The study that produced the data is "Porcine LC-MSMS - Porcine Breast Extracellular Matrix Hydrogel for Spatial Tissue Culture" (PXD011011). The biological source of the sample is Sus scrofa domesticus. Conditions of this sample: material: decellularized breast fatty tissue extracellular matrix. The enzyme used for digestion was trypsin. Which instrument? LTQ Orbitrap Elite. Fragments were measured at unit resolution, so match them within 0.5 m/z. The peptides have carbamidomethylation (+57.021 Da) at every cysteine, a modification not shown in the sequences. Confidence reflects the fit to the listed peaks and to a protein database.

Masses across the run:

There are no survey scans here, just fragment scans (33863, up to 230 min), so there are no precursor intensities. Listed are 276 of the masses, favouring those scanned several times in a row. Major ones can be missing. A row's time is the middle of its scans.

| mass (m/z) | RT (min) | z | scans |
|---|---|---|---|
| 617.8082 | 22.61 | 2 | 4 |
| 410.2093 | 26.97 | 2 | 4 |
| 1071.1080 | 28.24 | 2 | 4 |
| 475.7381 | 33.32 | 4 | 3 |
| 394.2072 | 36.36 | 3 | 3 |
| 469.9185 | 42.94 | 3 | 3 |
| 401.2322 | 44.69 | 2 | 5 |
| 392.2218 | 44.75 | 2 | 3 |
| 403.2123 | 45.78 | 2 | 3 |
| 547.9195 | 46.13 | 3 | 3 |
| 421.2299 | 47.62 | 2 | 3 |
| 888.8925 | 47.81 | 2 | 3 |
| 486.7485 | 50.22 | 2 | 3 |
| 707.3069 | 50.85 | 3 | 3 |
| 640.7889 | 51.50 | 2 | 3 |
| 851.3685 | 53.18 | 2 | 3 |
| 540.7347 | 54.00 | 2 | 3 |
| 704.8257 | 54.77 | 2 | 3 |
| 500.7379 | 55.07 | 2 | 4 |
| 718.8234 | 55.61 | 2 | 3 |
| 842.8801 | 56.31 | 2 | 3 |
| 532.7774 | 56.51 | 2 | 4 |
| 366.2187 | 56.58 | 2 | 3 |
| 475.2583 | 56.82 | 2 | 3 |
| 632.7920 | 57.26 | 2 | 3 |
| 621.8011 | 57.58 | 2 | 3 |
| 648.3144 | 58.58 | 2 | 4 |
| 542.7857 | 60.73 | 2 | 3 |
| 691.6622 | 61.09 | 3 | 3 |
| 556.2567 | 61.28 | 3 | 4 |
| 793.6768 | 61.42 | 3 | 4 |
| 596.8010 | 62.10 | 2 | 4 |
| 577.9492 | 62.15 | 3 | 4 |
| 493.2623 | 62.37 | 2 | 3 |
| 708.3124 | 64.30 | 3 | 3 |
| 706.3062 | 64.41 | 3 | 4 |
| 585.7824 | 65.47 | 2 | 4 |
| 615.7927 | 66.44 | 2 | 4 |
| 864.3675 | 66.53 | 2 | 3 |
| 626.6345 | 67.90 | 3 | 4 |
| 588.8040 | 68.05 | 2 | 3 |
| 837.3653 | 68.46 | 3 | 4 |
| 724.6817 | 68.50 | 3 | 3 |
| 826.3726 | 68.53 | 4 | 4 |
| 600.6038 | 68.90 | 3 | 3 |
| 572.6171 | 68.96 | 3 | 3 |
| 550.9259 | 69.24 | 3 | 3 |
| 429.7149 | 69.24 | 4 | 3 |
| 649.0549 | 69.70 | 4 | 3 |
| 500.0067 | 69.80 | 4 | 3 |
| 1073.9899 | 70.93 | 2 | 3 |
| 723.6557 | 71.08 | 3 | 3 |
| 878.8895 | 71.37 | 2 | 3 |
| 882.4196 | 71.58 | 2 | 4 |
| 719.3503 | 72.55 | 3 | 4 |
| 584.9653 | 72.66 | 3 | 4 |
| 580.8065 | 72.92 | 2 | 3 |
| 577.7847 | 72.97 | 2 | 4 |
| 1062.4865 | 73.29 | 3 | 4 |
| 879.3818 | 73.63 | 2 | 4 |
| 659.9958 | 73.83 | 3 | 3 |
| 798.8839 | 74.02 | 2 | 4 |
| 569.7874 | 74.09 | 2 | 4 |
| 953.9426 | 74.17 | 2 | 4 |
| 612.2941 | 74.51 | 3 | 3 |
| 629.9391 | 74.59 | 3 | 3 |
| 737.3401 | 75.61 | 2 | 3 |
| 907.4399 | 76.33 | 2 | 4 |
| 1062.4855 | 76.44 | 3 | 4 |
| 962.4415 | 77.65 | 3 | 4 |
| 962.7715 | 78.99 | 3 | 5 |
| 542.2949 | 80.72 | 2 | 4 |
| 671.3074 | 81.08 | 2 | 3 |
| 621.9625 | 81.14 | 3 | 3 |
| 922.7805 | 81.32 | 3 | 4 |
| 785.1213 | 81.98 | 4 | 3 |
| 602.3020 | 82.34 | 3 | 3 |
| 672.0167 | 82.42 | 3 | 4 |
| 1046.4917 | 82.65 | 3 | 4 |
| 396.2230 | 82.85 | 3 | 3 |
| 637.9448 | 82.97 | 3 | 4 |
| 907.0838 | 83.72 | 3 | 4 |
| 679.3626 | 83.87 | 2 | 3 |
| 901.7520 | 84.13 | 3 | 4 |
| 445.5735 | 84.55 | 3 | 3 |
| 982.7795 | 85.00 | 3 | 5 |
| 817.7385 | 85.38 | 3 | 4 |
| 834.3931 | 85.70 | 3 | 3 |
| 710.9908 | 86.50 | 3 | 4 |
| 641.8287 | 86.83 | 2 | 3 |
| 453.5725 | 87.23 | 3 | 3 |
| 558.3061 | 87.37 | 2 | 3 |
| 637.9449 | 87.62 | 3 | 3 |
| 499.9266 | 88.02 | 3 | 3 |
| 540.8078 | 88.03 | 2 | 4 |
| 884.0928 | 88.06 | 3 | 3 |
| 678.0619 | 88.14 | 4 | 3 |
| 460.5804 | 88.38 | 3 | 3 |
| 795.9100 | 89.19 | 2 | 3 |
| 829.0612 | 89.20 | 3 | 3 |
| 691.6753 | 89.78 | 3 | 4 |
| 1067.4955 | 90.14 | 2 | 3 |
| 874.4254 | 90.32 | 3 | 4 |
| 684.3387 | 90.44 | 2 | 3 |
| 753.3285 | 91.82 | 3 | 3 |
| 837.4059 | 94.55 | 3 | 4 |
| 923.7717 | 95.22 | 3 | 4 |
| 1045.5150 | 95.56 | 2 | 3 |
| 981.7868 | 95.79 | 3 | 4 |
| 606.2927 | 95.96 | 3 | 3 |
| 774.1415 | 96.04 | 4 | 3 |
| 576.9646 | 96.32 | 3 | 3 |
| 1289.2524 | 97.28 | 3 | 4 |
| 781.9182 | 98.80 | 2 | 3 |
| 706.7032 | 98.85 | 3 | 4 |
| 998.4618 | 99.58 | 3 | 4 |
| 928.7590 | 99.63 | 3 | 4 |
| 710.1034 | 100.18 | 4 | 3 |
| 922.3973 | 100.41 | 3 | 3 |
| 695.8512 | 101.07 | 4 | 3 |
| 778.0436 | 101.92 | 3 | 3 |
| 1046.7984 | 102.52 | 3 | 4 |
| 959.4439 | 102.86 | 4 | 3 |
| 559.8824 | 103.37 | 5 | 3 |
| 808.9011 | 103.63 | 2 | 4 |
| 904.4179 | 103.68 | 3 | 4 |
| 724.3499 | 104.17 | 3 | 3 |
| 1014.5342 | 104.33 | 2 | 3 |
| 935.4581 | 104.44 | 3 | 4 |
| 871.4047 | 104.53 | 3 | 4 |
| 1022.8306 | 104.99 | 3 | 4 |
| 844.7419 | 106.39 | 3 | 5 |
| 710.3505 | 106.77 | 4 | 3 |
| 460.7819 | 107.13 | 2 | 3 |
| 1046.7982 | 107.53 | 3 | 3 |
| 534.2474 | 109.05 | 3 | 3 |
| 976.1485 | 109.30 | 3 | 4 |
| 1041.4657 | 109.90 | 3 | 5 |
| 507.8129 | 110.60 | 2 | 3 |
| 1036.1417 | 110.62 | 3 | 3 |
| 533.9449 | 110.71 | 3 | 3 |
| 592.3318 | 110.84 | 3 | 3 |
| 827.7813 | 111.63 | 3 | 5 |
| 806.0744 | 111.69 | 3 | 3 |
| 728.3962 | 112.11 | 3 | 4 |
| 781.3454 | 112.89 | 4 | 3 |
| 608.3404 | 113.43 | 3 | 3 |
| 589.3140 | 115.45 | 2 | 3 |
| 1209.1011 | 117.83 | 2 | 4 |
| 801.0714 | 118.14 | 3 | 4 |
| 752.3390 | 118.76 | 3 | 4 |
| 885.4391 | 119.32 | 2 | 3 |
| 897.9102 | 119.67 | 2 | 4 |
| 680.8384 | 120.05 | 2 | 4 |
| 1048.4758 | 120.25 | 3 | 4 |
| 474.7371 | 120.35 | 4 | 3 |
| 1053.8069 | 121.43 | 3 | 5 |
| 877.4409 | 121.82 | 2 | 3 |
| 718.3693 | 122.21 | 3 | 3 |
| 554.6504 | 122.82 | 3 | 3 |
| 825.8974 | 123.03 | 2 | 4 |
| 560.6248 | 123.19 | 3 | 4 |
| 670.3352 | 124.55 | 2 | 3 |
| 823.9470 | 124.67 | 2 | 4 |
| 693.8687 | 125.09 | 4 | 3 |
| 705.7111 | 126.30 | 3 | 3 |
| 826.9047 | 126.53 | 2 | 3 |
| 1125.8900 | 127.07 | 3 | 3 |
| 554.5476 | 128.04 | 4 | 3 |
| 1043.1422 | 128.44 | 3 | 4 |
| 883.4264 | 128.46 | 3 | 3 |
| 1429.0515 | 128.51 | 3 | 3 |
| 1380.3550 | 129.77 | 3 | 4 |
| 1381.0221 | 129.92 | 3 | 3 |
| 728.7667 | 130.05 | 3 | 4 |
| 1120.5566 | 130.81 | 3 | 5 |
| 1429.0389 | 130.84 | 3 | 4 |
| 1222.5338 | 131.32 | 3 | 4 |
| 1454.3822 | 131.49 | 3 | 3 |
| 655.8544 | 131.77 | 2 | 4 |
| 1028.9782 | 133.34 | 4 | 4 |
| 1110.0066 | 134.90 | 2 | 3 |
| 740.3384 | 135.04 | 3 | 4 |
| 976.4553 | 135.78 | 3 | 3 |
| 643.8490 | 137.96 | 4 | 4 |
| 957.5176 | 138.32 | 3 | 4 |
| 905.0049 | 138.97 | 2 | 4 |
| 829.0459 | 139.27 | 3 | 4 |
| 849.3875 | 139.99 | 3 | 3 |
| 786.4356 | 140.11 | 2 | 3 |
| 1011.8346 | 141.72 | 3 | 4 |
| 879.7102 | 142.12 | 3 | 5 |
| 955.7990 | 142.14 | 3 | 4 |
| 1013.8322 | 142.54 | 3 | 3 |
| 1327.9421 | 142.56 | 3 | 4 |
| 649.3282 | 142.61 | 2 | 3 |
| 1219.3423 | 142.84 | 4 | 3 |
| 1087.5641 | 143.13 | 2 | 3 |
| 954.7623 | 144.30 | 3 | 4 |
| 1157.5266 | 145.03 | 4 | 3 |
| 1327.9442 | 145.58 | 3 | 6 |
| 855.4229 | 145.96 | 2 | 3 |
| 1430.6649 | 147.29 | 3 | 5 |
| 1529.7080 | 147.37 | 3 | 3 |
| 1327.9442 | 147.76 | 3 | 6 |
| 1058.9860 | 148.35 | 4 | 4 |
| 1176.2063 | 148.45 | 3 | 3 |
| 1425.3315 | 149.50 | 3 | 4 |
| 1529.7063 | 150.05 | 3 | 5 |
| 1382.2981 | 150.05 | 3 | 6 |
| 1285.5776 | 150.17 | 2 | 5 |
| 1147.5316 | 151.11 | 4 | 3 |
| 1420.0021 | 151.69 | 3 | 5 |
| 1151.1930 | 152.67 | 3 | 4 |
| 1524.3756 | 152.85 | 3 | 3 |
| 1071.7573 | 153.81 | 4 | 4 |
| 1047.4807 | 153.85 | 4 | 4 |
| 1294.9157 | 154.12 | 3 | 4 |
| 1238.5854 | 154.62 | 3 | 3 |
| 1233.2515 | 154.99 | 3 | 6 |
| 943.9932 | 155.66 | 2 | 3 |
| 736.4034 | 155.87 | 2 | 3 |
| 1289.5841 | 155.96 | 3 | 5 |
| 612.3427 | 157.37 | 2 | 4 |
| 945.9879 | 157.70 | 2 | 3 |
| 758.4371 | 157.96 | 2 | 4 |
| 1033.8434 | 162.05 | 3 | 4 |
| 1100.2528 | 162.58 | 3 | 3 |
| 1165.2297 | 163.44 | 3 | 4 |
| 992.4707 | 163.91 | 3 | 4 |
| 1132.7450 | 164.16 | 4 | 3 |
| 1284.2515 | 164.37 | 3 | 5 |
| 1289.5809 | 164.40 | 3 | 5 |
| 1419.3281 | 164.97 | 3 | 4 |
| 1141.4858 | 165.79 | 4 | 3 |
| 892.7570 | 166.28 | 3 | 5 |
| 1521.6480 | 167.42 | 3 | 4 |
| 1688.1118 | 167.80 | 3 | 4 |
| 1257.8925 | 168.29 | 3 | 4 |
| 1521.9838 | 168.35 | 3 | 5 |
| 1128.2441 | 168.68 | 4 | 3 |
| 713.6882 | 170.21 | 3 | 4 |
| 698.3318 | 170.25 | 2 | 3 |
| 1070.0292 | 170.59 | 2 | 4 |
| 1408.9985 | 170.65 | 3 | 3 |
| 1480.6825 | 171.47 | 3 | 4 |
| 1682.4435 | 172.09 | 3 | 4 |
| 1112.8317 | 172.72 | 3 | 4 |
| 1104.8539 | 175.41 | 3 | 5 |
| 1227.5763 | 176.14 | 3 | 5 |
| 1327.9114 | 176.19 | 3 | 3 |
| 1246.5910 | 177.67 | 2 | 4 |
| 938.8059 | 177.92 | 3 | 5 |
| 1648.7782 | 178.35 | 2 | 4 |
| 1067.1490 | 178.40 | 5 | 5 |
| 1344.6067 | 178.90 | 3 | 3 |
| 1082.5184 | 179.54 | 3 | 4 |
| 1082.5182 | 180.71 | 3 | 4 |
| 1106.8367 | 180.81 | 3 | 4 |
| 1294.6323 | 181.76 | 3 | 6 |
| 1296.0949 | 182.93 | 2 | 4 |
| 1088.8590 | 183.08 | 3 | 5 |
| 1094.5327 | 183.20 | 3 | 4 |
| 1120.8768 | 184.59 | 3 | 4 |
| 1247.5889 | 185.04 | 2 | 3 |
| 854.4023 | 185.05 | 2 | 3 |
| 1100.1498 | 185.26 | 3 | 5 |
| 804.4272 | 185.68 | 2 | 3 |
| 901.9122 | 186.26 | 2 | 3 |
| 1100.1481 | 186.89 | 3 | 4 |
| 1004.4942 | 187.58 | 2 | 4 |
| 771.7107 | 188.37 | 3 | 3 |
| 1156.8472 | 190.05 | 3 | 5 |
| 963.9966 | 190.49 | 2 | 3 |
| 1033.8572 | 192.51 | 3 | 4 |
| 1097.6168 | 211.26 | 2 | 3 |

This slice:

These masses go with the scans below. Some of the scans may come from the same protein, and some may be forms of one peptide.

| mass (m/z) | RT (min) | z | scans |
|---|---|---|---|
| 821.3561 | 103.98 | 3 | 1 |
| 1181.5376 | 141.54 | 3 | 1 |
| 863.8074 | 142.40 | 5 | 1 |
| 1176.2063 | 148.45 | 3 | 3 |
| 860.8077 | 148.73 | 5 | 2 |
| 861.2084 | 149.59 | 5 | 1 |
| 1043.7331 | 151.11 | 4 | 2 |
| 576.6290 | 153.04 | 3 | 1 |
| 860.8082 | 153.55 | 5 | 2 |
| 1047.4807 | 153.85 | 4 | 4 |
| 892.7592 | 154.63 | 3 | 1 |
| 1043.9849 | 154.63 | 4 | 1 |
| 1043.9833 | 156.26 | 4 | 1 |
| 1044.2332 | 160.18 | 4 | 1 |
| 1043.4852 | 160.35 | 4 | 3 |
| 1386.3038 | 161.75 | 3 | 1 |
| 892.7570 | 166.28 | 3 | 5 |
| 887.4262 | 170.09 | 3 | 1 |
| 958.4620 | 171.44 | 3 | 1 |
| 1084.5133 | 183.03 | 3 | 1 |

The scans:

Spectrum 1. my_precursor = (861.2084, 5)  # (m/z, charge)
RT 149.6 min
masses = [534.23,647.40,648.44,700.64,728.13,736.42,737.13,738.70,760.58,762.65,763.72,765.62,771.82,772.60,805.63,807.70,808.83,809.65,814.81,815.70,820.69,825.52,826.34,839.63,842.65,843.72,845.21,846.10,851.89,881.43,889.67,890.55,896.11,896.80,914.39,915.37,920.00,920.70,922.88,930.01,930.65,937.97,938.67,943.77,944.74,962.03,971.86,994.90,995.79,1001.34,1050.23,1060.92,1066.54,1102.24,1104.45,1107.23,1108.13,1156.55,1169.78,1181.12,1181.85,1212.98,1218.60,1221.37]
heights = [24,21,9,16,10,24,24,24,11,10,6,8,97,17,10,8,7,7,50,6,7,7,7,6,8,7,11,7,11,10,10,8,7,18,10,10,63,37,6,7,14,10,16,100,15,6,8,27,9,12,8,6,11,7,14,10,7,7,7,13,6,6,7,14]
Proposed sequence: KNHEEEM[Oxidation]RDLQNVSTGDVNVEMNAAPGVDLTELLNNMR via the M+3 peak [60%] or KNH[Oxidation]EEEMRDLQNVSTGDVNVEMNAAPGVDLTELLNNMR via the M+3 peak [10%] or KNHEEEMRDLQNVSTGDVNVEM[Oxidation]NAAPGVDLTELLNNMR via the M+3 peak [10%] or KNHEEEMRDLQNVSTGDVNVEMNAAP[Oxidation]GVDLTELLNNMR via the M+3 peak [5%] or other [15%]
Explained peaks for the leading candidate: b25+++ = 943.77 | b20+++ or y14++ = 771.82 | b24+++ = 920.00 | b21+++ = 814.81 | y13++ = 736.42 | b19+++ = 738.70 | y4+ = 534.23 | y5+ = 647.40 | b21++ or y33+++ = 1221.37 | b29+++ = 1066.54 | y6+ = 760.58 | y7+ = 889.67 | b7+ = 914.39 | b19++ = 1107.23 | y5+ 13C = 648.44 | b18++ = 1050.23 | y10+ = 1218.60 | b20++ = 1156.55 | y17++ = 930.01

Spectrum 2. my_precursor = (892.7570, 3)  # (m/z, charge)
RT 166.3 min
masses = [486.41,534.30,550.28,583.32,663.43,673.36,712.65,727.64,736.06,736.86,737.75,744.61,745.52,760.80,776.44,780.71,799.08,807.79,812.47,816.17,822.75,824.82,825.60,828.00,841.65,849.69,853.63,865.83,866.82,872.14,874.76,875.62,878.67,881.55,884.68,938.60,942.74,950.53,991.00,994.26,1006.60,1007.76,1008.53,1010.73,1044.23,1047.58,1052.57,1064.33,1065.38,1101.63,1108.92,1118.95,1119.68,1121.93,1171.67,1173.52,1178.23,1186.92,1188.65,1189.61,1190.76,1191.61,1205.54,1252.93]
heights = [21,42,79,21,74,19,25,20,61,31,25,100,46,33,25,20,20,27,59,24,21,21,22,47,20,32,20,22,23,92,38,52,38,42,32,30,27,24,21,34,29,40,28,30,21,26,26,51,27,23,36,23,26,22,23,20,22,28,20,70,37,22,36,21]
Proposed sequence: STGDVNVEMNAAPGVDLTELLNNM[Oxidation]R [90%]
Explained peaks: y13++ = 744.61 | y4+ = 550.28 | y5+ = 663.43 | b12+ = 1189.61 | b21++ = 1064.33 | b20++ = 1007.76 | b12+ 13C = 1190.76 | y20++ = 1108.92 | y8+ = 1006.60 | y9+ = 1119.68 | b10+ = 1047.58 | y6+ = 776.44 | y9-H2O+ or b11-NH3+ = 1101.63 | b23++ = 1178.23 | b7+ = 673.36

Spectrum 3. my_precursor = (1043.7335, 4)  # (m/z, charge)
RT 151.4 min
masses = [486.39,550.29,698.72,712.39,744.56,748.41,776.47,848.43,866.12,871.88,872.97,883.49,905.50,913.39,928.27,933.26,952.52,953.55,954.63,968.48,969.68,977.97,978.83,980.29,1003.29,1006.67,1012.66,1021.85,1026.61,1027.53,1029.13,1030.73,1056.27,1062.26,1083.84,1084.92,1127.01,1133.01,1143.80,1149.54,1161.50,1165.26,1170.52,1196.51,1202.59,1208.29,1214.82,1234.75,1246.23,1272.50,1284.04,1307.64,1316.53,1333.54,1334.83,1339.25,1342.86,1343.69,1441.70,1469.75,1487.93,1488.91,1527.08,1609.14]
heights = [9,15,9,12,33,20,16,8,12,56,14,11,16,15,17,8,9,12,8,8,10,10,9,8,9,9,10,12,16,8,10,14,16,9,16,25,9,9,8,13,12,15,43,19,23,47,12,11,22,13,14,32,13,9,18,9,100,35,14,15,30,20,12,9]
Compared with scan 2, the neutral mass is about 1495.66 Da heavier. Shared peaks include scan 2's y4+, y6+, y8+ and y13++.
Proposed sequence: NHEEEMRDLQNVSTGDVN[Deamidated]VEMNAAPGVDLTELLNNM[Oxidation]R [70%] or NHEEEMRDLQNVSTGDVNVEMN[Deamidated]AAPGVDLTELLNNM[Oxidation]R [10%] or NHEEEMRDLQNVSTGDVNVEMNAAPGVDLTELLNNM[Oxidation]R via the M+1 peak [10%]
Explained peaks for the leading candidate: b24++ = 1342.86 | b33+++ or y22-NH3++ = 1208.29 | b32+++ = 1170.52 | y13++ = 744.56 | b23++ = 1307.64 | y13+ = 1487.93 | b19++ = 1084.92 | y13+ 13C = 1488.91 | b12++ = 748.41 | b25+++ or b16++ = 928.27 | b18-H2O++ = 1026.61 | y7+ = 905.50 | y6+ = 776.47 | y4+ = 550.29 | b27++ or y13-H2O+ = 1469.75 | b22++ = 1272.50 | b20++ = 1149.54 | b28++ = 1527.08 | y10+ = 1234.75 | b17++ = 977.97 | y8+ = 1006.67 | y11+ or b36+++ = 1333.54 | y25++ = 1339.25 | b22+++ = 848.43 | b27+++ = 980.29

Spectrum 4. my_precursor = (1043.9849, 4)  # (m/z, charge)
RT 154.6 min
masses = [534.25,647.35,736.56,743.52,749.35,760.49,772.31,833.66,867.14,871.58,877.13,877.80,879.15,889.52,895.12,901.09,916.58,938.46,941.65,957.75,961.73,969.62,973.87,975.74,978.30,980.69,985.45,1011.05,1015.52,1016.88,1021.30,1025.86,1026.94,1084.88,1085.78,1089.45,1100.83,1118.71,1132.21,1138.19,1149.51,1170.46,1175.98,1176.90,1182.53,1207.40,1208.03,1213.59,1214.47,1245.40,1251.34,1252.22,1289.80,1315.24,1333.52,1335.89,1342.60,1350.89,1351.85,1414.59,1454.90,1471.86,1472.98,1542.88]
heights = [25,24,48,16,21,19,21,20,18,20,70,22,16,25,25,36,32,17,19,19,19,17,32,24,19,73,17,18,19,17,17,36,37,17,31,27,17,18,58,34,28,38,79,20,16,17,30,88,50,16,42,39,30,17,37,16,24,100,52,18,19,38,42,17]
Proposed sequence: NHEEEM[Oxidation]RDLQNVSTGDVNVEMNAAPGVDLTELLNNMR via the M+2 peak [40%] or NHEEEMRDLQNVSTGDVNVEM[Oxidation]NAAPGVDLTELLNNMR via the M+2 peak [25%] or NHEEEMRDLQNVSTGDVNVEMNAAP[Oxidation]GVDLTELLNNMR via the M+2 peak [15%] or NH[Oxidation]EEEMRDLQNVSTGDVNVEMNAAPGVDLTELLNNMR via the M+2 peak [5%] or other [15%]
Explained peaks for the leading candidate: b24++ = 1350.89 | b33+++ or b21-H2O++ = 1213.59 | b23+++ = 877.13 | y13++ = 736.56 | b34+++ = 1251.34 | y13+ 13C = 1472.98 | b9+ = 1170.46 | y13+ = 1471.86 | b24+++ = 901.09 | b31+++ = 1138.19 | y22++ = 1208.03 | y4+ = 534.25 | y7+ = 889.52 | y5+ = 647.35 | y6+ = 760.49 | b27+++ or y18-H2O++ = 985.45 | y14+ = 1542.88 | b23++ = 1315.24 | b15++ = 879.15

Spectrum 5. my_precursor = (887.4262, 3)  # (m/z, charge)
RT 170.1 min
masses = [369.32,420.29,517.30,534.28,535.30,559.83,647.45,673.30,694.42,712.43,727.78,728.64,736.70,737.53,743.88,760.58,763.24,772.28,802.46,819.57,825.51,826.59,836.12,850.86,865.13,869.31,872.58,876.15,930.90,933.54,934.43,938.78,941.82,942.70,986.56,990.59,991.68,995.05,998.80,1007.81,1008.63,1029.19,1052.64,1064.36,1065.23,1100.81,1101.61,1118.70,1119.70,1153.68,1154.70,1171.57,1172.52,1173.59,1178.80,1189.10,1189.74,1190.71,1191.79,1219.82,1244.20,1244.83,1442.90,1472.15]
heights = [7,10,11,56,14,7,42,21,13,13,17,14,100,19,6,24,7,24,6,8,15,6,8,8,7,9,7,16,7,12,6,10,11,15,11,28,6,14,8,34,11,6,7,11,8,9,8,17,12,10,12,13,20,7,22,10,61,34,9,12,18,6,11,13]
Relative to scan 2, the neutral mass is about 15.99 Da lighter. Recurring here: that scan's b7+, b12+, b20++ and b21++. Moved by the same mass, divided by the ion's charge: that scan's y4+ to 534.28, y5+ to 647.45, y6+ to 760.58, y8+ to 990.59, y13++ to 736.70.
Proposed sequence: STGDVNVEMNAAPGVDLTELLNNMR [99%]
Explained peaks: y13++ = 736.70 | b12+ = 1189.74 | y4+ = 534.28 | y5+ = 647.45 | b20++ = 1007.81 | b12+ 13C = 1190.71 | y8+ = 990.59 | y6+ = 760.58 | y14++ = 772.28 | b7+ = 673.30 | b11+ = 1118.70 | y4+ 13C = 535.30 | b12-H2O+ = 1171.57 | b11+ 13C = 1119.70 | b9+ = 933.54 | y4-NH3+ = 517.30 | b15+ = 1442.90 | b21++ = 1064.36 | y3+ = 420.29 | b20-H2O++ = 998.80 | b17++ = 836.12 | y7-NH3+ = 872.58 | b11++ = 559.83 | y14-H2O++ = 763.24 | b9+ 13C = 934.43 | y8+ 13C = 991.68 | b8+ = 802.46

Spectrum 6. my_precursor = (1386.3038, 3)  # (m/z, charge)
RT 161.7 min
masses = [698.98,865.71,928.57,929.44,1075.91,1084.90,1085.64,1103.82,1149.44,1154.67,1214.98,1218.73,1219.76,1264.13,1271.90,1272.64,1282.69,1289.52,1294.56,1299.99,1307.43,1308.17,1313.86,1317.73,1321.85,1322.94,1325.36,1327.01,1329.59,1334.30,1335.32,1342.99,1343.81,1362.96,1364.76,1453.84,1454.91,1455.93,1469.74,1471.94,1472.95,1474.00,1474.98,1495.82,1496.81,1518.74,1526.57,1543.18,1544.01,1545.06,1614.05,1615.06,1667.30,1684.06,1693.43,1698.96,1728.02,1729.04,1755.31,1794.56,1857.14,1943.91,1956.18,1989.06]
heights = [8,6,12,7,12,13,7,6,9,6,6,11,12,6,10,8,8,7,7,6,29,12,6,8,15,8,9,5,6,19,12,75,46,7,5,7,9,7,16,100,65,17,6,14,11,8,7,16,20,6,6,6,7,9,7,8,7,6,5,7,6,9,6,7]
Proposed sequence: NHEEEMRDLQNVSTGDVN[Deamidated]VEMNAAPGVDLTELLNNMR via the M+1 peak [45%] or NHEEEMRDLQN[Deamidated]VSTGDVNVEMNAAPGVDLTELLNNMR via the M+1 peak [30%] or N[Deamidated]HEEEMRDLQNVSTGDVNVEMNAAPGVDLTELLNNMR via the M+1 peak [5%] or other [20%]
Explained peaks for the leading candidate: y13+ = 1471.94 | b24++ = 1342.99 | y13+ 13C = 1472.95 | b24-H2O++ = 1334.30 | b27++ = 1469.74 | b12+ = 1495.82 | b16++ or b25+++ = 928.57 | y10+ = 1218.73 | b12+ 13C = 1496.81 | y13-NH3+ = 1454.91 | b20++ = 1149.44 | b31++ = 1698.96 | y11+ = 1317.73 | b10+ = 1282.69 | b11++ = 698.98 | y13-NH3+ 13C = 1455.93 | y13-H2O+ = 1453.84 | y16+ = 1728.02 | y15+ 13C = 1615.06 | y15+ = 1614.05 | y16+ 13C = 1729.04 | y9+ = 1103.82 | b9+ = 1154.67

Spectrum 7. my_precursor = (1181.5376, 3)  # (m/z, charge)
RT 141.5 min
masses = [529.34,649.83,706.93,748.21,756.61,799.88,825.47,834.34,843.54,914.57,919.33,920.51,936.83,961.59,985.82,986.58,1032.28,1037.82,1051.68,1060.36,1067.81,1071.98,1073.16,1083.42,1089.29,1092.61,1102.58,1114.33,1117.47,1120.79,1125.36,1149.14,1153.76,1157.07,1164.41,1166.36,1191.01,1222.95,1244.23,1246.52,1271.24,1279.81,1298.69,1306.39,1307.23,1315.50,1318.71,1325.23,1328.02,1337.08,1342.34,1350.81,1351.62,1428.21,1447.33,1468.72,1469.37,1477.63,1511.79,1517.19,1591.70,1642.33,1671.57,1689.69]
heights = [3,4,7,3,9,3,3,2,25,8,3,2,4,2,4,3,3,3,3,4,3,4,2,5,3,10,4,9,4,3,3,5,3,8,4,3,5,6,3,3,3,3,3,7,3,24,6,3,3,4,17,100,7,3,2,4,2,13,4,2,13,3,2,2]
Proposed sequence: NHEEEM[Oxidation]RDLQNVSTGDVNVEMNAAPGVDLTEL [85%] or NH[Oxidation]EEEMRDLQNVSTGDVNVEMNAAPGVDLTEL [5%]
Explained peaks for the leading candidate: b24++ = 1350.81 | y8+ = 843.54 | b23++ = 1315.50 | b29++ = 1591.70 | b27++ = 1477.63 | b19++ = 1092.61 | b12++ = 756.61 | y22-H2O++ = 1114.33 | y9+ = 914.57 | b20++ = 1157.07 | b12+ = 1511.79 | y8-H2O+ = 825.47 | b10+ = 1298.69 | b22++ = 1279.81 | y28++ = 1517.19

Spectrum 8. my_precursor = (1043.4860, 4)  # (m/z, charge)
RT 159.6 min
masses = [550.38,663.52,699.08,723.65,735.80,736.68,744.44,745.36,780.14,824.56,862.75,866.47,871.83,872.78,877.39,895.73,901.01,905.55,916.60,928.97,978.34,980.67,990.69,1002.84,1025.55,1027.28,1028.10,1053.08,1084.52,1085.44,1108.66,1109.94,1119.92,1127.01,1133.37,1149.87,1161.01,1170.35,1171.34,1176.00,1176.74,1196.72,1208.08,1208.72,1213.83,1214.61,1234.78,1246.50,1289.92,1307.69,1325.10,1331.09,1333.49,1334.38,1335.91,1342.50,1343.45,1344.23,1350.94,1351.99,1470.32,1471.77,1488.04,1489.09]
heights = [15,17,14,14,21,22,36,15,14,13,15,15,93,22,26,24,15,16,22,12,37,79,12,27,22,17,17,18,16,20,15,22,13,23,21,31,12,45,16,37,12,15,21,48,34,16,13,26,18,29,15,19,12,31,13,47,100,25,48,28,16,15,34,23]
Proposed sequence: none found

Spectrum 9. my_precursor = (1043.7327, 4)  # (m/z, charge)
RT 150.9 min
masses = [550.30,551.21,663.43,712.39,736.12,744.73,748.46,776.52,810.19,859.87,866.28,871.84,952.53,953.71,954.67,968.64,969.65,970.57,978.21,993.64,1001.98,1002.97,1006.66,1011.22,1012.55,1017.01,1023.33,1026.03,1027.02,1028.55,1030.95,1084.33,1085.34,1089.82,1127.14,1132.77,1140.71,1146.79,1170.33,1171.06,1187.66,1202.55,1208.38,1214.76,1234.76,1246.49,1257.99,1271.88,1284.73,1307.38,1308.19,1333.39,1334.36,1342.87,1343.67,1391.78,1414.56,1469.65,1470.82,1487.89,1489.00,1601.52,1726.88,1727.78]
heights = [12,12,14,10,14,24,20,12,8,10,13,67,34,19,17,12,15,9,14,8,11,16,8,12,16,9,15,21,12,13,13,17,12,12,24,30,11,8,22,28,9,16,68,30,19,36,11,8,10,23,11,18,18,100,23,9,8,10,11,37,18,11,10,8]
Proposed sequence: NHEEEMRDLQNVSTGDVNVEMN[Deamidated]AAPGVDLTELLNNM[Oxidation]R [35%] or NHEEEMRDLQNVSTGDVNVEMNAAPGVDLTELLNNM[Oxidation]R via the M+1 peak [30%] or NHEEEMRDLQNVSTGDVN[Deamidated]VEMNAAPGVDLTELLNNM[Oxidation]R [5%] or other [30%]
Explained peaks for the leading candidate: b24++ = 1342.87 | y13+ = 1487.89 | b34+++ = 1246.49 | b21++ = 1214.76 | y13++ = 744.73 | b12++ = 748.46 | y10+ = 1234.76 | y13+ 13C = 1489.00 | b24-H2O++ = 1334.36 | y18++ = 1002.97 | y5+ = 663.43 | b17++ = 978.21 | y4+ = 550.30 | y6+ = 776.52 | y13-NH3+ = 1470.82 | y16-H2O+ = 1726.88 | b25++ = 1391.78 | y8+ = 1006.66 | y16-H2O+ 13C = 1727.78

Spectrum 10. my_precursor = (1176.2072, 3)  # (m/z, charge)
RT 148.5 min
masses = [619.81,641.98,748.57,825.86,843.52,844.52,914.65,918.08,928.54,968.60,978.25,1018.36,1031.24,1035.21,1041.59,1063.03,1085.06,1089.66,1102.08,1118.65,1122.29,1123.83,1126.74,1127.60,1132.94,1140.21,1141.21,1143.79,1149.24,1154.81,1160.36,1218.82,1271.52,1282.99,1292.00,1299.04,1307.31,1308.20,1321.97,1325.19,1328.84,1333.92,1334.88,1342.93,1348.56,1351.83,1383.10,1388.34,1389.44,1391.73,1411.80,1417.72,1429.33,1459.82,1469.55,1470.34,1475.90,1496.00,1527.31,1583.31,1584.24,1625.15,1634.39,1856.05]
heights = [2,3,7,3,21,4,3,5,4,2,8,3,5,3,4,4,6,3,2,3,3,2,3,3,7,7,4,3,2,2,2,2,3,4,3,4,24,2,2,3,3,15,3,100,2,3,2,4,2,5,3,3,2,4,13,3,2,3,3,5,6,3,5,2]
Against scan 7, the neutral mass is about 15.99 Da lighter. The peaks in common include scan 7's y8+ and y9+. Moved by the same mass, divided by the ion's charge: that scan's b12+ to 1496.00, b12++ to 748.57, b20++ to 1149.24, b23++ to 1307.31, b24++ to 1342.93.
Proposed sequence: NHEEEMRDLQNVSTGDVNVEMNAAPGVDLTEL [90%]
Explained peaks: b24++ = 1342.93 | b23++ = 1307.31 | y8+ = 843.52 | b24-H2O++ = 1333.92 | b27++ = 1469.55 | b17++ = 978.25 | b12++ = 748.57 | b29++ = 1583.31 | b8+ = 1041.59 | y8+ 13C = 844.52 | b16++ = 928.54 | b10++ = 641.98 | y9+ = 914.65 | b12+ = 1496.00 | b18++ = 1035.21 | b9+ = 1154.81 | b16+ = 1856.05 | b20++ = 1149.24

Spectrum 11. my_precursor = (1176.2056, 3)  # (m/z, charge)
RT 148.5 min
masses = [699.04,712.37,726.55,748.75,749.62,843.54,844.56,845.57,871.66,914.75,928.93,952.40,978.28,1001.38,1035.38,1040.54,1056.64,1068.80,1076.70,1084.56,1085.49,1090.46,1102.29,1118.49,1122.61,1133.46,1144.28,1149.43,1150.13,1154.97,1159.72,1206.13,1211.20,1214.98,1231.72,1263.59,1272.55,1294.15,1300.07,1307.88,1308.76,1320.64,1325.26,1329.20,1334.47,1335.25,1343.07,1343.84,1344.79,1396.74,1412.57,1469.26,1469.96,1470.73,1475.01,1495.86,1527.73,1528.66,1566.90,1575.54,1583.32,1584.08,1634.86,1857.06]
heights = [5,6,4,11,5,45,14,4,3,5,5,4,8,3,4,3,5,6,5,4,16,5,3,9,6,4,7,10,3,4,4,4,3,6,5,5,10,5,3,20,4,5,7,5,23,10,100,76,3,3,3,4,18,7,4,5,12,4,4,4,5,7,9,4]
Same precursor as scan 10 and at about the same time. Shared peaks include that scan's b12++, b17++, b20++, b24++, b27++, b29++ and y8+.
Proposed sequence: NHEEEMRDLQNVSTGDVNVEMNAAPGVDLTEL [90%]
Explained peaks: b24++ = 1343.07 | y8+ = 843.54 | y8+ 13C = 844.56 | b12++ = 748.75 | b20++ = 1149.43 | b17++ = 978.28 | b29++ = 1583.32 | b27++ = 1469.26 | b19++ = 1084.56 | b11+ = 1396.74

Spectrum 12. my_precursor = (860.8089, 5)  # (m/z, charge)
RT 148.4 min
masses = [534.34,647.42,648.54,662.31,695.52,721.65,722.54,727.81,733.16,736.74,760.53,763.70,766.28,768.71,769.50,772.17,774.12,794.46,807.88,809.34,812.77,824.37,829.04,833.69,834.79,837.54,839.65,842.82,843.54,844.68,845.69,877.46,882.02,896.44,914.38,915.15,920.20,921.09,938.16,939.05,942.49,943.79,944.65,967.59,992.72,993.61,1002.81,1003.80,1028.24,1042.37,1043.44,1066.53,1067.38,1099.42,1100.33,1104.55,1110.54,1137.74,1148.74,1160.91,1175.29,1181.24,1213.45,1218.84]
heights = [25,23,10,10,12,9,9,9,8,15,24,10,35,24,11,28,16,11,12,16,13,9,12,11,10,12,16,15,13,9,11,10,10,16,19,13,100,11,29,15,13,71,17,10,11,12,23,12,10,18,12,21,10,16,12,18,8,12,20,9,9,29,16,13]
Proposed sequence: KNHEEEMRDLQNVSTGDVNVEMNAAP[Oxidation]GVDLTELLNNMR via the M+1 peak [60%] or KNHEEEMRDLQNVSTGDVNVEM[Oxidation]NAAPGVDLTELLNNMR via the M+1 peak [15%] or other [25%]
Explained peaks for the leading candidate: b20+++ = 766.28 | y4+ = 534.34 | y6+ = 760.53 | y5+ = 647.42 | b20++ = 1148.74 | b21++ = 1213.45 | b19++ = 1099.42 | b17++ = 992.72 | y5+ 13C = 648.54

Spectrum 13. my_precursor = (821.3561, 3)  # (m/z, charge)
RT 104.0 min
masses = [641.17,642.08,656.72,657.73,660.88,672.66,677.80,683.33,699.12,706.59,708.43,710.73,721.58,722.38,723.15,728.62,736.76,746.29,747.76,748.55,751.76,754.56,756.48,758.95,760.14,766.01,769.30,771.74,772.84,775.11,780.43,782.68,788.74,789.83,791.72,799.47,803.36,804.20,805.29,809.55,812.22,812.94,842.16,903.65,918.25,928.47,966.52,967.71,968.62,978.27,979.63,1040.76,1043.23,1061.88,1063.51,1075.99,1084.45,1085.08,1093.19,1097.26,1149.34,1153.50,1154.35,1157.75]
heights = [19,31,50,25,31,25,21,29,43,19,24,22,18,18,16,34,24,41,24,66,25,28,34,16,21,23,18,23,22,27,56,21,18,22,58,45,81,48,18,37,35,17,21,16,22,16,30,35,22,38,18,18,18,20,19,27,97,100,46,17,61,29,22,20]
Relative to scan 11, the neutral mass is about 1064.55 Da lighter. The peaks in common include scan 11's b12++, b17++, b19++ and b20++.
Proposed sequence: NHEEEMRDLQNVSTGDVNVEM[Oxidation] [99%]
Explained peaks: b19++ = 1084.45 | b12++ = 748.55 | b20++ = 1149.34 | b13++ = 791.72 | b11++ = 699.12 | b17++ = 978.27 | b10++ = 642.08 | y6+ = 722.38 | b16++ = 928.47

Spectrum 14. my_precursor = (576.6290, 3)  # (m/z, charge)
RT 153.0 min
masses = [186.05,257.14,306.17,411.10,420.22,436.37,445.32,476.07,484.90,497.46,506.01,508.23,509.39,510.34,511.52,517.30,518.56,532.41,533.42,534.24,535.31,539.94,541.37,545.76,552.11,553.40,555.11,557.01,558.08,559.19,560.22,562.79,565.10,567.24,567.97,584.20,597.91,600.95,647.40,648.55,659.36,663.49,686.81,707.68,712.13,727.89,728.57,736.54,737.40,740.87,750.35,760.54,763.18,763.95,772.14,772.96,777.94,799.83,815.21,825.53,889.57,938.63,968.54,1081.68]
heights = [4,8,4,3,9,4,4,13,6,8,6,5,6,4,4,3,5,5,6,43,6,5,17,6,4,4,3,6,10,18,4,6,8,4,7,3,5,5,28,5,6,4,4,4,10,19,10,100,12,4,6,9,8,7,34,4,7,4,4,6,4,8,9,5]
Compared with scan 5, this peptide measures about 932.39 Da lighter. Shared peaks include scan 5's y3+, y4+, y5+, y6+, y13++ and y14++. Moved by the same mass, divided by the ion's charge: scan 5's b11+ to 186.05 (b2+ here), b12+ to 257.14 (b3+ here), b20++ to 541.37 (b11++ here), b21++ to 597.91 (b12++ here).
Proposed sequence: NAAPGVDLTELLNNMR [99%]
Explained peaks: y13++ = 736.54 | y4+ = 534.24 | y14++ = 772.14 | y5+ = 647.40 | b11++ = 541.37 | b10-H2O++ = 476.07 | b14++ = 712.13 | y3+ = 420.22 | y6+ = 760.54 | b10+ = 968.54 | y14-H2O++ = 763.18 | b3+ = 257.14 | y4+ 13C = 535.31 | y11++ = 659.36 | b10++ = 484.90 | y5+ 13C = 648.55 | b11+ = 1081.68 | b12++ = 597.91 | y2+ = 306.17 | b2+ = 186.05 | y7++ = 445.32 | y7+ = 889.57 | y4-NH3+ = 517.30

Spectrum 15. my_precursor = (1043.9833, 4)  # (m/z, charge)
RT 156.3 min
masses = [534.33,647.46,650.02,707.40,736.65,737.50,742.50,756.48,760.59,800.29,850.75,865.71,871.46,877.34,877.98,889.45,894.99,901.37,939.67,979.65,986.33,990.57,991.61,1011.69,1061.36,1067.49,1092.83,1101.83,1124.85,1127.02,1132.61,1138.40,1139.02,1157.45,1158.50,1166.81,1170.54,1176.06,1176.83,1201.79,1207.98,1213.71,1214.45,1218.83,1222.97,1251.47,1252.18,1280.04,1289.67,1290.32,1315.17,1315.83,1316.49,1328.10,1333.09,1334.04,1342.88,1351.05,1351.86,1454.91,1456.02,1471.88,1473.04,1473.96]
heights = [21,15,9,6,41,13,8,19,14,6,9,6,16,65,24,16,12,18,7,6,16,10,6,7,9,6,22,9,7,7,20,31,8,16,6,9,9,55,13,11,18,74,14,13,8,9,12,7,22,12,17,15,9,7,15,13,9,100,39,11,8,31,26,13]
Proposed sequence: NHEEEM[Oxidation]RDLQN[Deamidated]VSTGDVNVEMNAAPGVDLTELLNNMR via the M+1 peak [55%] or N[Deamidated]HEEEM[Oxidation]RDLQNVSTGDVNVEMNAAPGVDLTELLNNMR via the M+1 peak [15%] or NHEEEM[Oxidation]RDLQ[Deamidated]NVSTGDVNVEMNAAPGVDLTELLNNMR via the M+1 peak [15%] or other [15%]
Explained peaks for the leading candidate: b24++ = 1351.05 | b33+++ = 1213.71 | b32+++ = 1176.06 | y13++ = 736.65 | b31+++ = 1138.40 | y13+ = 1471.88 | y13+ 13C = 1473.04 | y4+ = 534.33 | b24+++ = 901.37 | b20++ = 1157.45 | y7+ = 889.45 | y5+ = 647.46 | b23++ = 1315.83 | y6+ = 760.59 | y10+ = 1218.83 | y13-NH3+ = 1454.91 | y8+ = 990.57 | b10++ = 650.02 | b9+ = 1170.54 | b21++ = 1222.97 | y6-H2O+ = 742.50 | y13-NH3+ 13C = 1456.02 | b22++ = 1280.04 | b13++ = 800.29 | b11++ = 707.40 | y8+ 13C = 991.61

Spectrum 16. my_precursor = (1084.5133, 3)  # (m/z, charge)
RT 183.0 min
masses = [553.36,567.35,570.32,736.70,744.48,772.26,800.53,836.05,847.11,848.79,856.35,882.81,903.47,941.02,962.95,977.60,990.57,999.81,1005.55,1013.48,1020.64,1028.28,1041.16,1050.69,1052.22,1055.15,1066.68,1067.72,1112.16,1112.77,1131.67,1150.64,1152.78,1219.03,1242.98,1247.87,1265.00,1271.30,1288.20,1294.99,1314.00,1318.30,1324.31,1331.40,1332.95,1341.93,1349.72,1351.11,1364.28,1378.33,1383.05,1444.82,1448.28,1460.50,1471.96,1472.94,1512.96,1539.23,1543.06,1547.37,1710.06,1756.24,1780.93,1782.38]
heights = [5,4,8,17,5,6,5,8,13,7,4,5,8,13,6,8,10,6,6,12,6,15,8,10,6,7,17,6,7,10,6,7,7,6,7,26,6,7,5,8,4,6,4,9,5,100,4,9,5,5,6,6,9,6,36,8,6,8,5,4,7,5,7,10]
Proposed sequence: DLQNVSTGDVNVEMNAAPGVDLTELLNNMR with a sodium ion in place of a proton (+21.982 Da) (unlocalised) [40%] or other [60%]
Explained peaks: y25++ = 1341.93 | y13+ = 1471.96 | y23++ = 1247.87 | y13++ = 736.70 | y8+ = 990.57 | y27++ = 1448.28 | b26-H2O++ or b26-NH3++ = 1351.11 | y13+ 13C = 1472.94 | b29++ = 1539.23 | b5+ = 570.32 | b17+ = 1780.93 | y19++ = 1055.15 | y20++ = 1112.16 | y18++ = 1005.55 | b22++ = 1131.67 | y22++ = 1219.03 | b5-NH3+ = 553.36

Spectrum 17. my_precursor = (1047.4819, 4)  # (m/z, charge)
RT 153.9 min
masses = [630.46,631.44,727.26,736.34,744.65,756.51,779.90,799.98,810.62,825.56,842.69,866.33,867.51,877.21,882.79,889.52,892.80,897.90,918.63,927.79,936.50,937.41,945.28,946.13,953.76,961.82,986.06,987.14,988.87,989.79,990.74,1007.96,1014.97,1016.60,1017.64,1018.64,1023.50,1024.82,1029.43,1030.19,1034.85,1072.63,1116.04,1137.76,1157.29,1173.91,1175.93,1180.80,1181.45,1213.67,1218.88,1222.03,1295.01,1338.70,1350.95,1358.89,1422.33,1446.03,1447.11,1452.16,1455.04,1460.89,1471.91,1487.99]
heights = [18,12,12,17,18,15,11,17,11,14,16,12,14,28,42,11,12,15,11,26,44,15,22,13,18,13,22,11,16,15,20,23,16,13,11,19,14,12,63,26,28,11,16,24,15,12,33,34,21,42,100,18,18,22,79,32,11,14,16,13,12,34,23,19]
Proposed sequence: NHEEEM[Oxidation]RDLQNVSTGDVNVEMNAAP[Oxidation]GVDLTELLNNMR [30%] or other [70%]
Explained peaks: y10+ = 1218.88 | b24++ = 1350.95 | b16++ = 936.50 | b21-H2O++ = 1213.67 | y25++ or b36+++ = 1338.70 | b17++ = 986.06 | y8+ = 990.74 | y13+ = 1487.99 | y5-NH3+ = 630.46 | b20++ = 1157.29 | b12++ = 756.51 | y7+ = 889.52

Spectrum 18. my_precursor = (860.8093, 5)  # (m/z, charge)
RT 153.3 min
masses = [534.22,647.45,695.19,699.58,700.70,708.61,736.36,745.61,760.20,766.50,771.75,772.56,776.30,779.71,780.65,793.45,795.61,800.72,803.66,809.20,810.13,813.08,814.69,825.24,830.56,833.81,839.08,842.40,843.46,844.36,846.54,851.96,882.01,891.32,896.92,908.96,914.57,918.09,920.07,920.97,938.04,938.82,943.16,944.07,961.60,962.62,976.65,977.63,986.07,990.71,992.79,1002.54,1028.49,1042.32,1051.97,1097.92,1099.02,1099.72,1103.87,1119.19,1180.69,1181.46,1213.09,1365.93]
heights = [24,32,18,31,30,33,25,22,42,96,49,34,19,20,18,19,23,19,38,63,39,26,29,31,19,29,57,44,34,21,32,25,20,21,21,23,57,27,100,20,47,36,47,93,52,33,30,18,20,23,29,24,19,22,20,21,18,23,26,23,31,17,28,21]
Proposed sequence: KNHEEEMRDLQNVSTGDVNVEMNAAP[Oxidation]GVDLTELLNNMR via the M+1 peak [60%] or KNHEEEMRDLQNVSTGDVNVEM[Oxidation]NAAPGVDLTELLNNMR via the M+1 peak [25%]
Explained peaks for the leading candidate: b21+++ = 809.20 | b24+++ = 914.57 | y17++ or b25+++ = 938.04 | y6+ = 760.20 | y5+ = 647.45 | b32+++ = 1180.69 | b17++ = 992.79 | b21++ = 1213.09 | y4+ = 534.22 | y18++ = 1002.54 | y8+ = 990.71 | b18++ = 1042.32 | y19++ = 1051.97

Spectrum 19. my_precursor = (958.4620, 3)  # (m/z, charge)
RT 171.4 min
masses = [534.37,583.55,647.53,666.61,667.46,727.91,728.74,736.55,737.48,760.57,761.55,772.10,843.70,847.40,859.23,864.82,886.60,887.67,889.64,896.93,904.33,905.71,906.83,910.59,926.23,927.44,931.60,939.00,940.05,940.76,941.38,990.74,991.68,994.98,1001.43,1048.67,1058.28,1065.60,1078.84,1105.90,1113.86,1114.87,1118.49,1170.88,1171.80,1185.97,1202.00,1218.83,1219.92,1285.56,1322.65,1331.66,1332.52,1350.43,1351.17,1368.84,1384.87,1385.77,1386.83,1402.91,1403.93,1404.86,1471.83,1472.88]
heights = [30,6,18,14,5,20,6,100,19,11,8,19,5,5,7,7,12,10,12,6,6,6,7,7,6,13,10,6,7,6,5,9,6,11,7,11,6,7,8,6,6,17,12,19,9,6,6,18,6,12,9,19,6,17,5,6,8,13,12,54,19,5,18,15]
Relative to scan 5, the neutral mass is about 213.11 Da heavier. Recurring here: that scan's y4+, y5+, y6+, y8+, y13++ and y14++. Moved by the same mass, divided by the ion's charge: scan 5's b7+ to 886.60 (b9+ here), b11+ to 1331.66 (b13+ here), b11++ to 666.61 (b13++ here), b12+ to 1402.91 (b14+ here), b21++ to 1170.88 (b23++ here).
Proposed sequence: NVSTGDVNVEMNAAPGVDLTELLNNMR [90%]
Explained peaks: y13++ = 736.55 | b14+ = 1402.91 | y4+ = 534.37 | y14++ = 772.10 | b23++ = 1170.88 | b14+ 13C = 1403.93 | b13+ = 1331.66 | y5+ = 647.53 | y13+ = 1471.83 | y10+ = 1218.83 | b26++ = 1350.43 | y13+ 13C = 1472.88 | b13++ = 666.61 | b14-NH3+ = 1385.77 | b14-NH3+ 13C = 1386.83 | y7+ = 889.64 | b9+ = 886.60 | y6+ = 760.57 | b21-H2O++ = 1048.67 | y8+ = 990.74 | b14-H2O+ = 1384.87 | y16++ = 864.82 | y10+ 13C = 1219.92 | b13+ 13C = 1332.52 | y8+ 13C = 991.68

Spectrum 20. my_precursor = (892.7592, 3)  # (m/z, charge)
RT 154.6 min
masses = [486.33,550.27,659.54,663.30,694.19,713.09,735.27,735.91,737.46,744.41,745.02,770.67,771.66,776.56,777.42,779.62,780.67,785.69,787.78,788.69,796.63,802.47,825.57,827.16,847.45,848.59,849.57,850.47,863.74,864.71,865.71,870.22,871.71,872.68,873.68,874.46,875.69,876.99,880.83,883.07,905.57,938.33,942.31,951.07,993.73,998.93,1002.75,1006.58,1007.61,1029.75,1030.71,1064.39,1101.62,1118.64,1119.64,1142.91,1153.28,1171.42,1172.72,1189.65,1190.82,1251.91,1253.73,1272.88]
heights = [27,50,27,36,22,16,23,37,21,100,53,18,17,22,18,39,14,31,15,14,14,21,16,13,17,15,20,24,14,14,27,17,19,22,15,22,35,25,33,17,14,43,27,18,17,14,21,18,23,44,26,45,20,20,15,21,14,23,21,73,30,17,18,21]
Same precursor as scan 2, but 12 min earlier. The peaks in common include that scan's b12+, b20++, b21++, y4+, y5+, y6+, y8+ and y13++.
Proposed sequence: STGDVNVEMNAAPGVDLTELLNNM[Oxidation]R [90%]
Explained peaks: y13++ = 744.41 | b12+ = 1189.65 | y4+ = 550.27 | b21++ = 1064.39 | y17++ = 938.33 | b16++ = 779.62 | y5+ = 663.30 | b12+ 13C = 1190.82 | b20++ = 1007.61 | y16++ = 872.68 | y6+ = 776.56 | y18++ = 1002.75 | b8+ = 802.47 | y9-H2O+ or b11-NH3+ = 1101.62 | b11+ = 1118.64 | y8+ = 1006.58 | b19++ = 951.07 | b24++ = 1251.91 | y7+ = 905.57

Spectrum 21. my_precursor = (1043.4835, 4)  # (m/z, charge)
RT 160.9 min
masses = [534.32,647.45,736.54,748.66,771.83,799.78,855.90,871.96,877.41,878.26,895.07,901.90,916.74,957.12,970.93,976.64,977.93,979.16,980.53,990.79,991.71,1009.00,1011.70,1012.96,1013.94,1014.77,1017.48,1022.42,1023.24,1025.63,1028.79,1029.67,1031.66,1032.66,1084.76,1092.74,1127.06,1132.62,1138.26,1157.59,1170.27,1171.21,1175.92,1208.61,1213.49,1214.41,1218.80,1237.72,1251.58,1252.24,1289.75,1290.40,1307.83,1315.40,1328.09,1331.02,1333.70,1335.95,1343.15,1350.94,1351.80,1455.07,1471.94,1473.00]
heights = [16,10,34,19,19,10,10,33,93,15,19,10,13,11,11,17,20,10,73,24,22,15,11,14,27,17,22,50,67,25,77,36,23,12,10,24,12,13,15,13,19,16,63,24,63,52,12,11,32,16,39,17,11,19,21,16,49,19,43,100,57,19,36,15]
Proposed sequence: NHEEEMRDLQNVSTGDVNVEM[Oxidation]NAAPGVDLTELLNNMR [20%] or NHEEEM[Oxidation]RDLQNVSTGDVNVEMNAAPGVDLTELLNNMR [10%] or NHEEEMRDLQNVSTGDVNVEMNAAP[Oxidation]GVDLTELLNNMR [5%] or other [65%]
Explained peaks for the leading candidate: b24++ = 1350.94 | b23+++ = 877.41 | b32+++ = 1175.92 | b33+++ or b21-H2O++ = 1213.49 | y13+ = 1471.94 | y13++ = 736.54 | b34+++ = 1251.58 | b17++ = 977.93 | b23++ = 1315.40 | b12++ = 748.66 | y4+ = 534.32 | y13+ 13C = 1473.00 | y10+ = 1218.80 | b19++ = 1084.76 | y5+ = 647.45

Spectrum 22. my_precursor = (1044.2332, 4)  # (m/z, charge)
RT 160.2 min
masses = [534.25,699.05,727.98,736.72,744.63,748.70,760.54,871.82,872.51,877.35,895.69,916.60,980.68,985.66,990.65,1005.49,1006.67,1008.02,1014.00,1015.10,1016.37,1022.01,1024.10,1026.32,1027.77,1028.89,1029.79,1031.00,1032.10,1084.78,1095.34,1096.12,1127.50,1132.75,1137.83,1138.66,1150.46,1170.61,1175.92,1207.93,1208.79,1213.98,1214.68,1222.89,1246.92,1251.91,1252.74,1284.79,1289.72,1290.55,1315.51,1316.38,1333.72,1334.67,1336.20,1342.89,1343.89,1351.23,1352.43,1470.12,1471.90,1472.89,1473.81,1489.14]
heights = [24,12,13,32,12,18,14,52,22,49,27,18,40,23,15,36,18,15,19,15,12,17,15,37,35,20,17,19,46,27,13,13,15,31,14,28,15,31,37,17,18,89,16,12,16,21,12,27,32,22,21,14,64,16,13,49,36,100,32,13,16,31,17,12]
Proposed sequence: unidentified

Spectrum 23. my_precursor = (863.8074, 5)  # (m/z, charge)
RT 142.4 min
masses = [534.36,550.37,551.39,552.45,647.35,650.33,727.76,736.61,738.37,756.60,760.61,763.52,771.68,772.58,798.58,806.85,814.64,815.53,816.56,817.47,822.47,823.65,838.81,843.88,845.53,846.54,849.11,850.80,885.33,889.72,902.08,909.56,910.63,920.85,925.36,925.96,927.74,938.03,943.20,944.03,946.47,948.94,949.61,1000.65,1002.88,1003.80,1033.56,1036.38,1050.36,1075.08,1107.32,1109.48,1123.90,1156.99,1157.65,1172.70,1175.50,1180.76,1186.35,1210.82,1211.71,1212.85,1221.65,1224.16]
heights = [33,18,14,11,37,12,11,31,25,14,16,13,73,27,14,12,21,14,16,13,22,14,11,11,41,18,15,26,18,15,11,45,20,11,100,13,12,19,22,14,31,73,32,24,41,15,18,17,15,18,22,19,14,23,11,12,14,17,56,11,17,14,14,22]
Proposed sequence: KNHEEEM[Oxidation]RDLQNVSTGDVNVEMNAAP[Oxidation]GVDLTELLNNMR [25%] or KNHEEEM[Oxidation]RDLQNVSTGDVNVEM[Oxidation]NAAPGVDLTELLNNMR [5%] or other [70%]
Explained peaks for the leading candidate: b20+++ = 771.68 | y5+ = 647.35 | y4+ = 534.36 | b19++ = 1107.32 | b16++ = 943.20 | y20++ or b30+++ = 1109.48 | y6+ = 760.61

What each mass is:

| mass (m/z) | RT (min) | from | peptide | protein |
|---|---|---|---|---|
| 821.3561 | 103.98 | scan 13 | NHEEEMRDLQNVSTGDVNVEM[Oxidation] | KRT10 (or a close relative) |
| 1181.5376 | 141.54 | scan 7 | NHEEEM[Oxidation]RDLQNVSTGDVNVEMNAAPGVDLTEL (site uncertain) | KRT10 (or a close relative) |
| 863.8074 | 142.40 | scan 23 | KNHEEEM[Oxidation]RDLQNVSTGDVNVEMNAAP[Oxidation]GVDLTELLNNMR (only a guess) | KRT10 (or a close relative), if the peptide is right |
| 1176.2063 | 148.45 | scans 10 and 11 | NHEEEMRDLQNVSTGDVNVEMNAAPGVDLTEL | KRT10 (or a close relative) |
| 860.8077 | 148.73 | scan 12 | KNHEEEMRDLQNVSTGDVNVEMNAAP[Oxidation]GVDLTELLNNMR via the M+1 peak (uncertain) | KRT10 (or a close relative), if the peptide is right |
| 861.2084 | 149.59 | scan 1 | KNHEEEM[Oxidation]RDLQNVSTGDVNVEMNAAPGVDLTELLNNMR via the M+3 peak (site uncertain) | KRT10 (or a close relative) |
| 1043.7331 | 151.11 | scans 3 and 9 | NHEEEMRDLQNVSTGDVN[Deamidated]VEMNAAPGVDLTELLNNM[Oxidation]R (modification uncertain) | KRT10 (or a close relative) |
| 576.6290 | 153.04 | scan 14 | NAAPGVDLTELLNNMR | KRT10 (or a close relative) |
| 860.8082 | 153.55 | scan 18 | KNHEEEMRDLQNVSTGDVNVEMNAAP[Oxidation]GVDLTELLNNMR via the M+1 peak (site uncertain) | KRT10 (or a close relative) |
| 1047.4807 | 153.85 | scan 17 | NHEEEM[Oxidation]RDLQNVSTGDVNVEMNAAP[Oxidation]GVDLTELLNNMR (only a guess) | KRT10 (or a close relative), if the peptide is right |
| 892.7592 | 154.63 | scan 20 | STGDVNVEMNAAPGVDLTELLNNM[Oxidation]R | KRT10 (or a close relative) |
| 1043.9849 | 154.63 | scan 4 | NHEEEM[Oxidation]RDLQNVSTGDVNVEMNAAPGVDLTELLNNMR via the M+2 peak (site uncertain) | KRT10 (or a close relative) |
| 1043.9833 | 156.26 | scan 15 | NHEEEM[Oxidation]RDLQN[Deamidated]VSTGDVNVEMNAAPGVDLTELLNNMR via the M+1 peak (uncertain) | KRT10 (or a close relative) |
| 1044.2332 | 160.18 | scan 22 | unlabelled | - |
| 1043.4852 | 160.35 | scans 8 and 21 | NHEEEMRDLQNVSTGDVNVEM[Oxidation]NAAPGVDLTELLNNMR (only a guess) | KRT10 (or a close relative), if the peptide is right |
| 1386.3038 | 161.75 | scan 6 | NHEEEMRDLQNVSTGDVN[Deamidated]VEMNAAPGVDLTELLNNMR via the M+1 peak (only a guess) | KRT10 (or a close relative), if the peptide is right |
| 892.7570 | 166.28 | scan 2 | STGDVNVEMNAAPGVDLTELLNNM[Oxidation]R | KRT10 (or a close relative) |
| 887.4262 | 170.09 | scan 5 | STGDVNVEMNAAPGVDLTELLNNMR | KRT10 (or a close relative) |
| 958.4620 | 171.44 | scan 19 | NVSTGDVNVEMNAAPGVDLTELLNNMR | KRT10 (or a close relative) |
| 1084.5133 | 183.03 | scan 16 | DLQNVSTGDVNVEMNAAPGVDLTELLNNMR, carrying a sodium ion in place of a proton (+21.982 Da) at an undetermined site (only a guess) | KRT10 (or a close relative), if the peptide is right |

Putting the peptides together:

- Scans 1, 2, 3, 4, 5, 7, 10, 11, 13, 14, 15, 18, 19 and 20: 7 peptides of Keratin, type I cytoskeletal 10 (KRT10, I3LDS3). These scans cover residues 297-334 of its 613 residues. Scans 6, 9, 12, 16, 17, 21 and 23 may belong here too.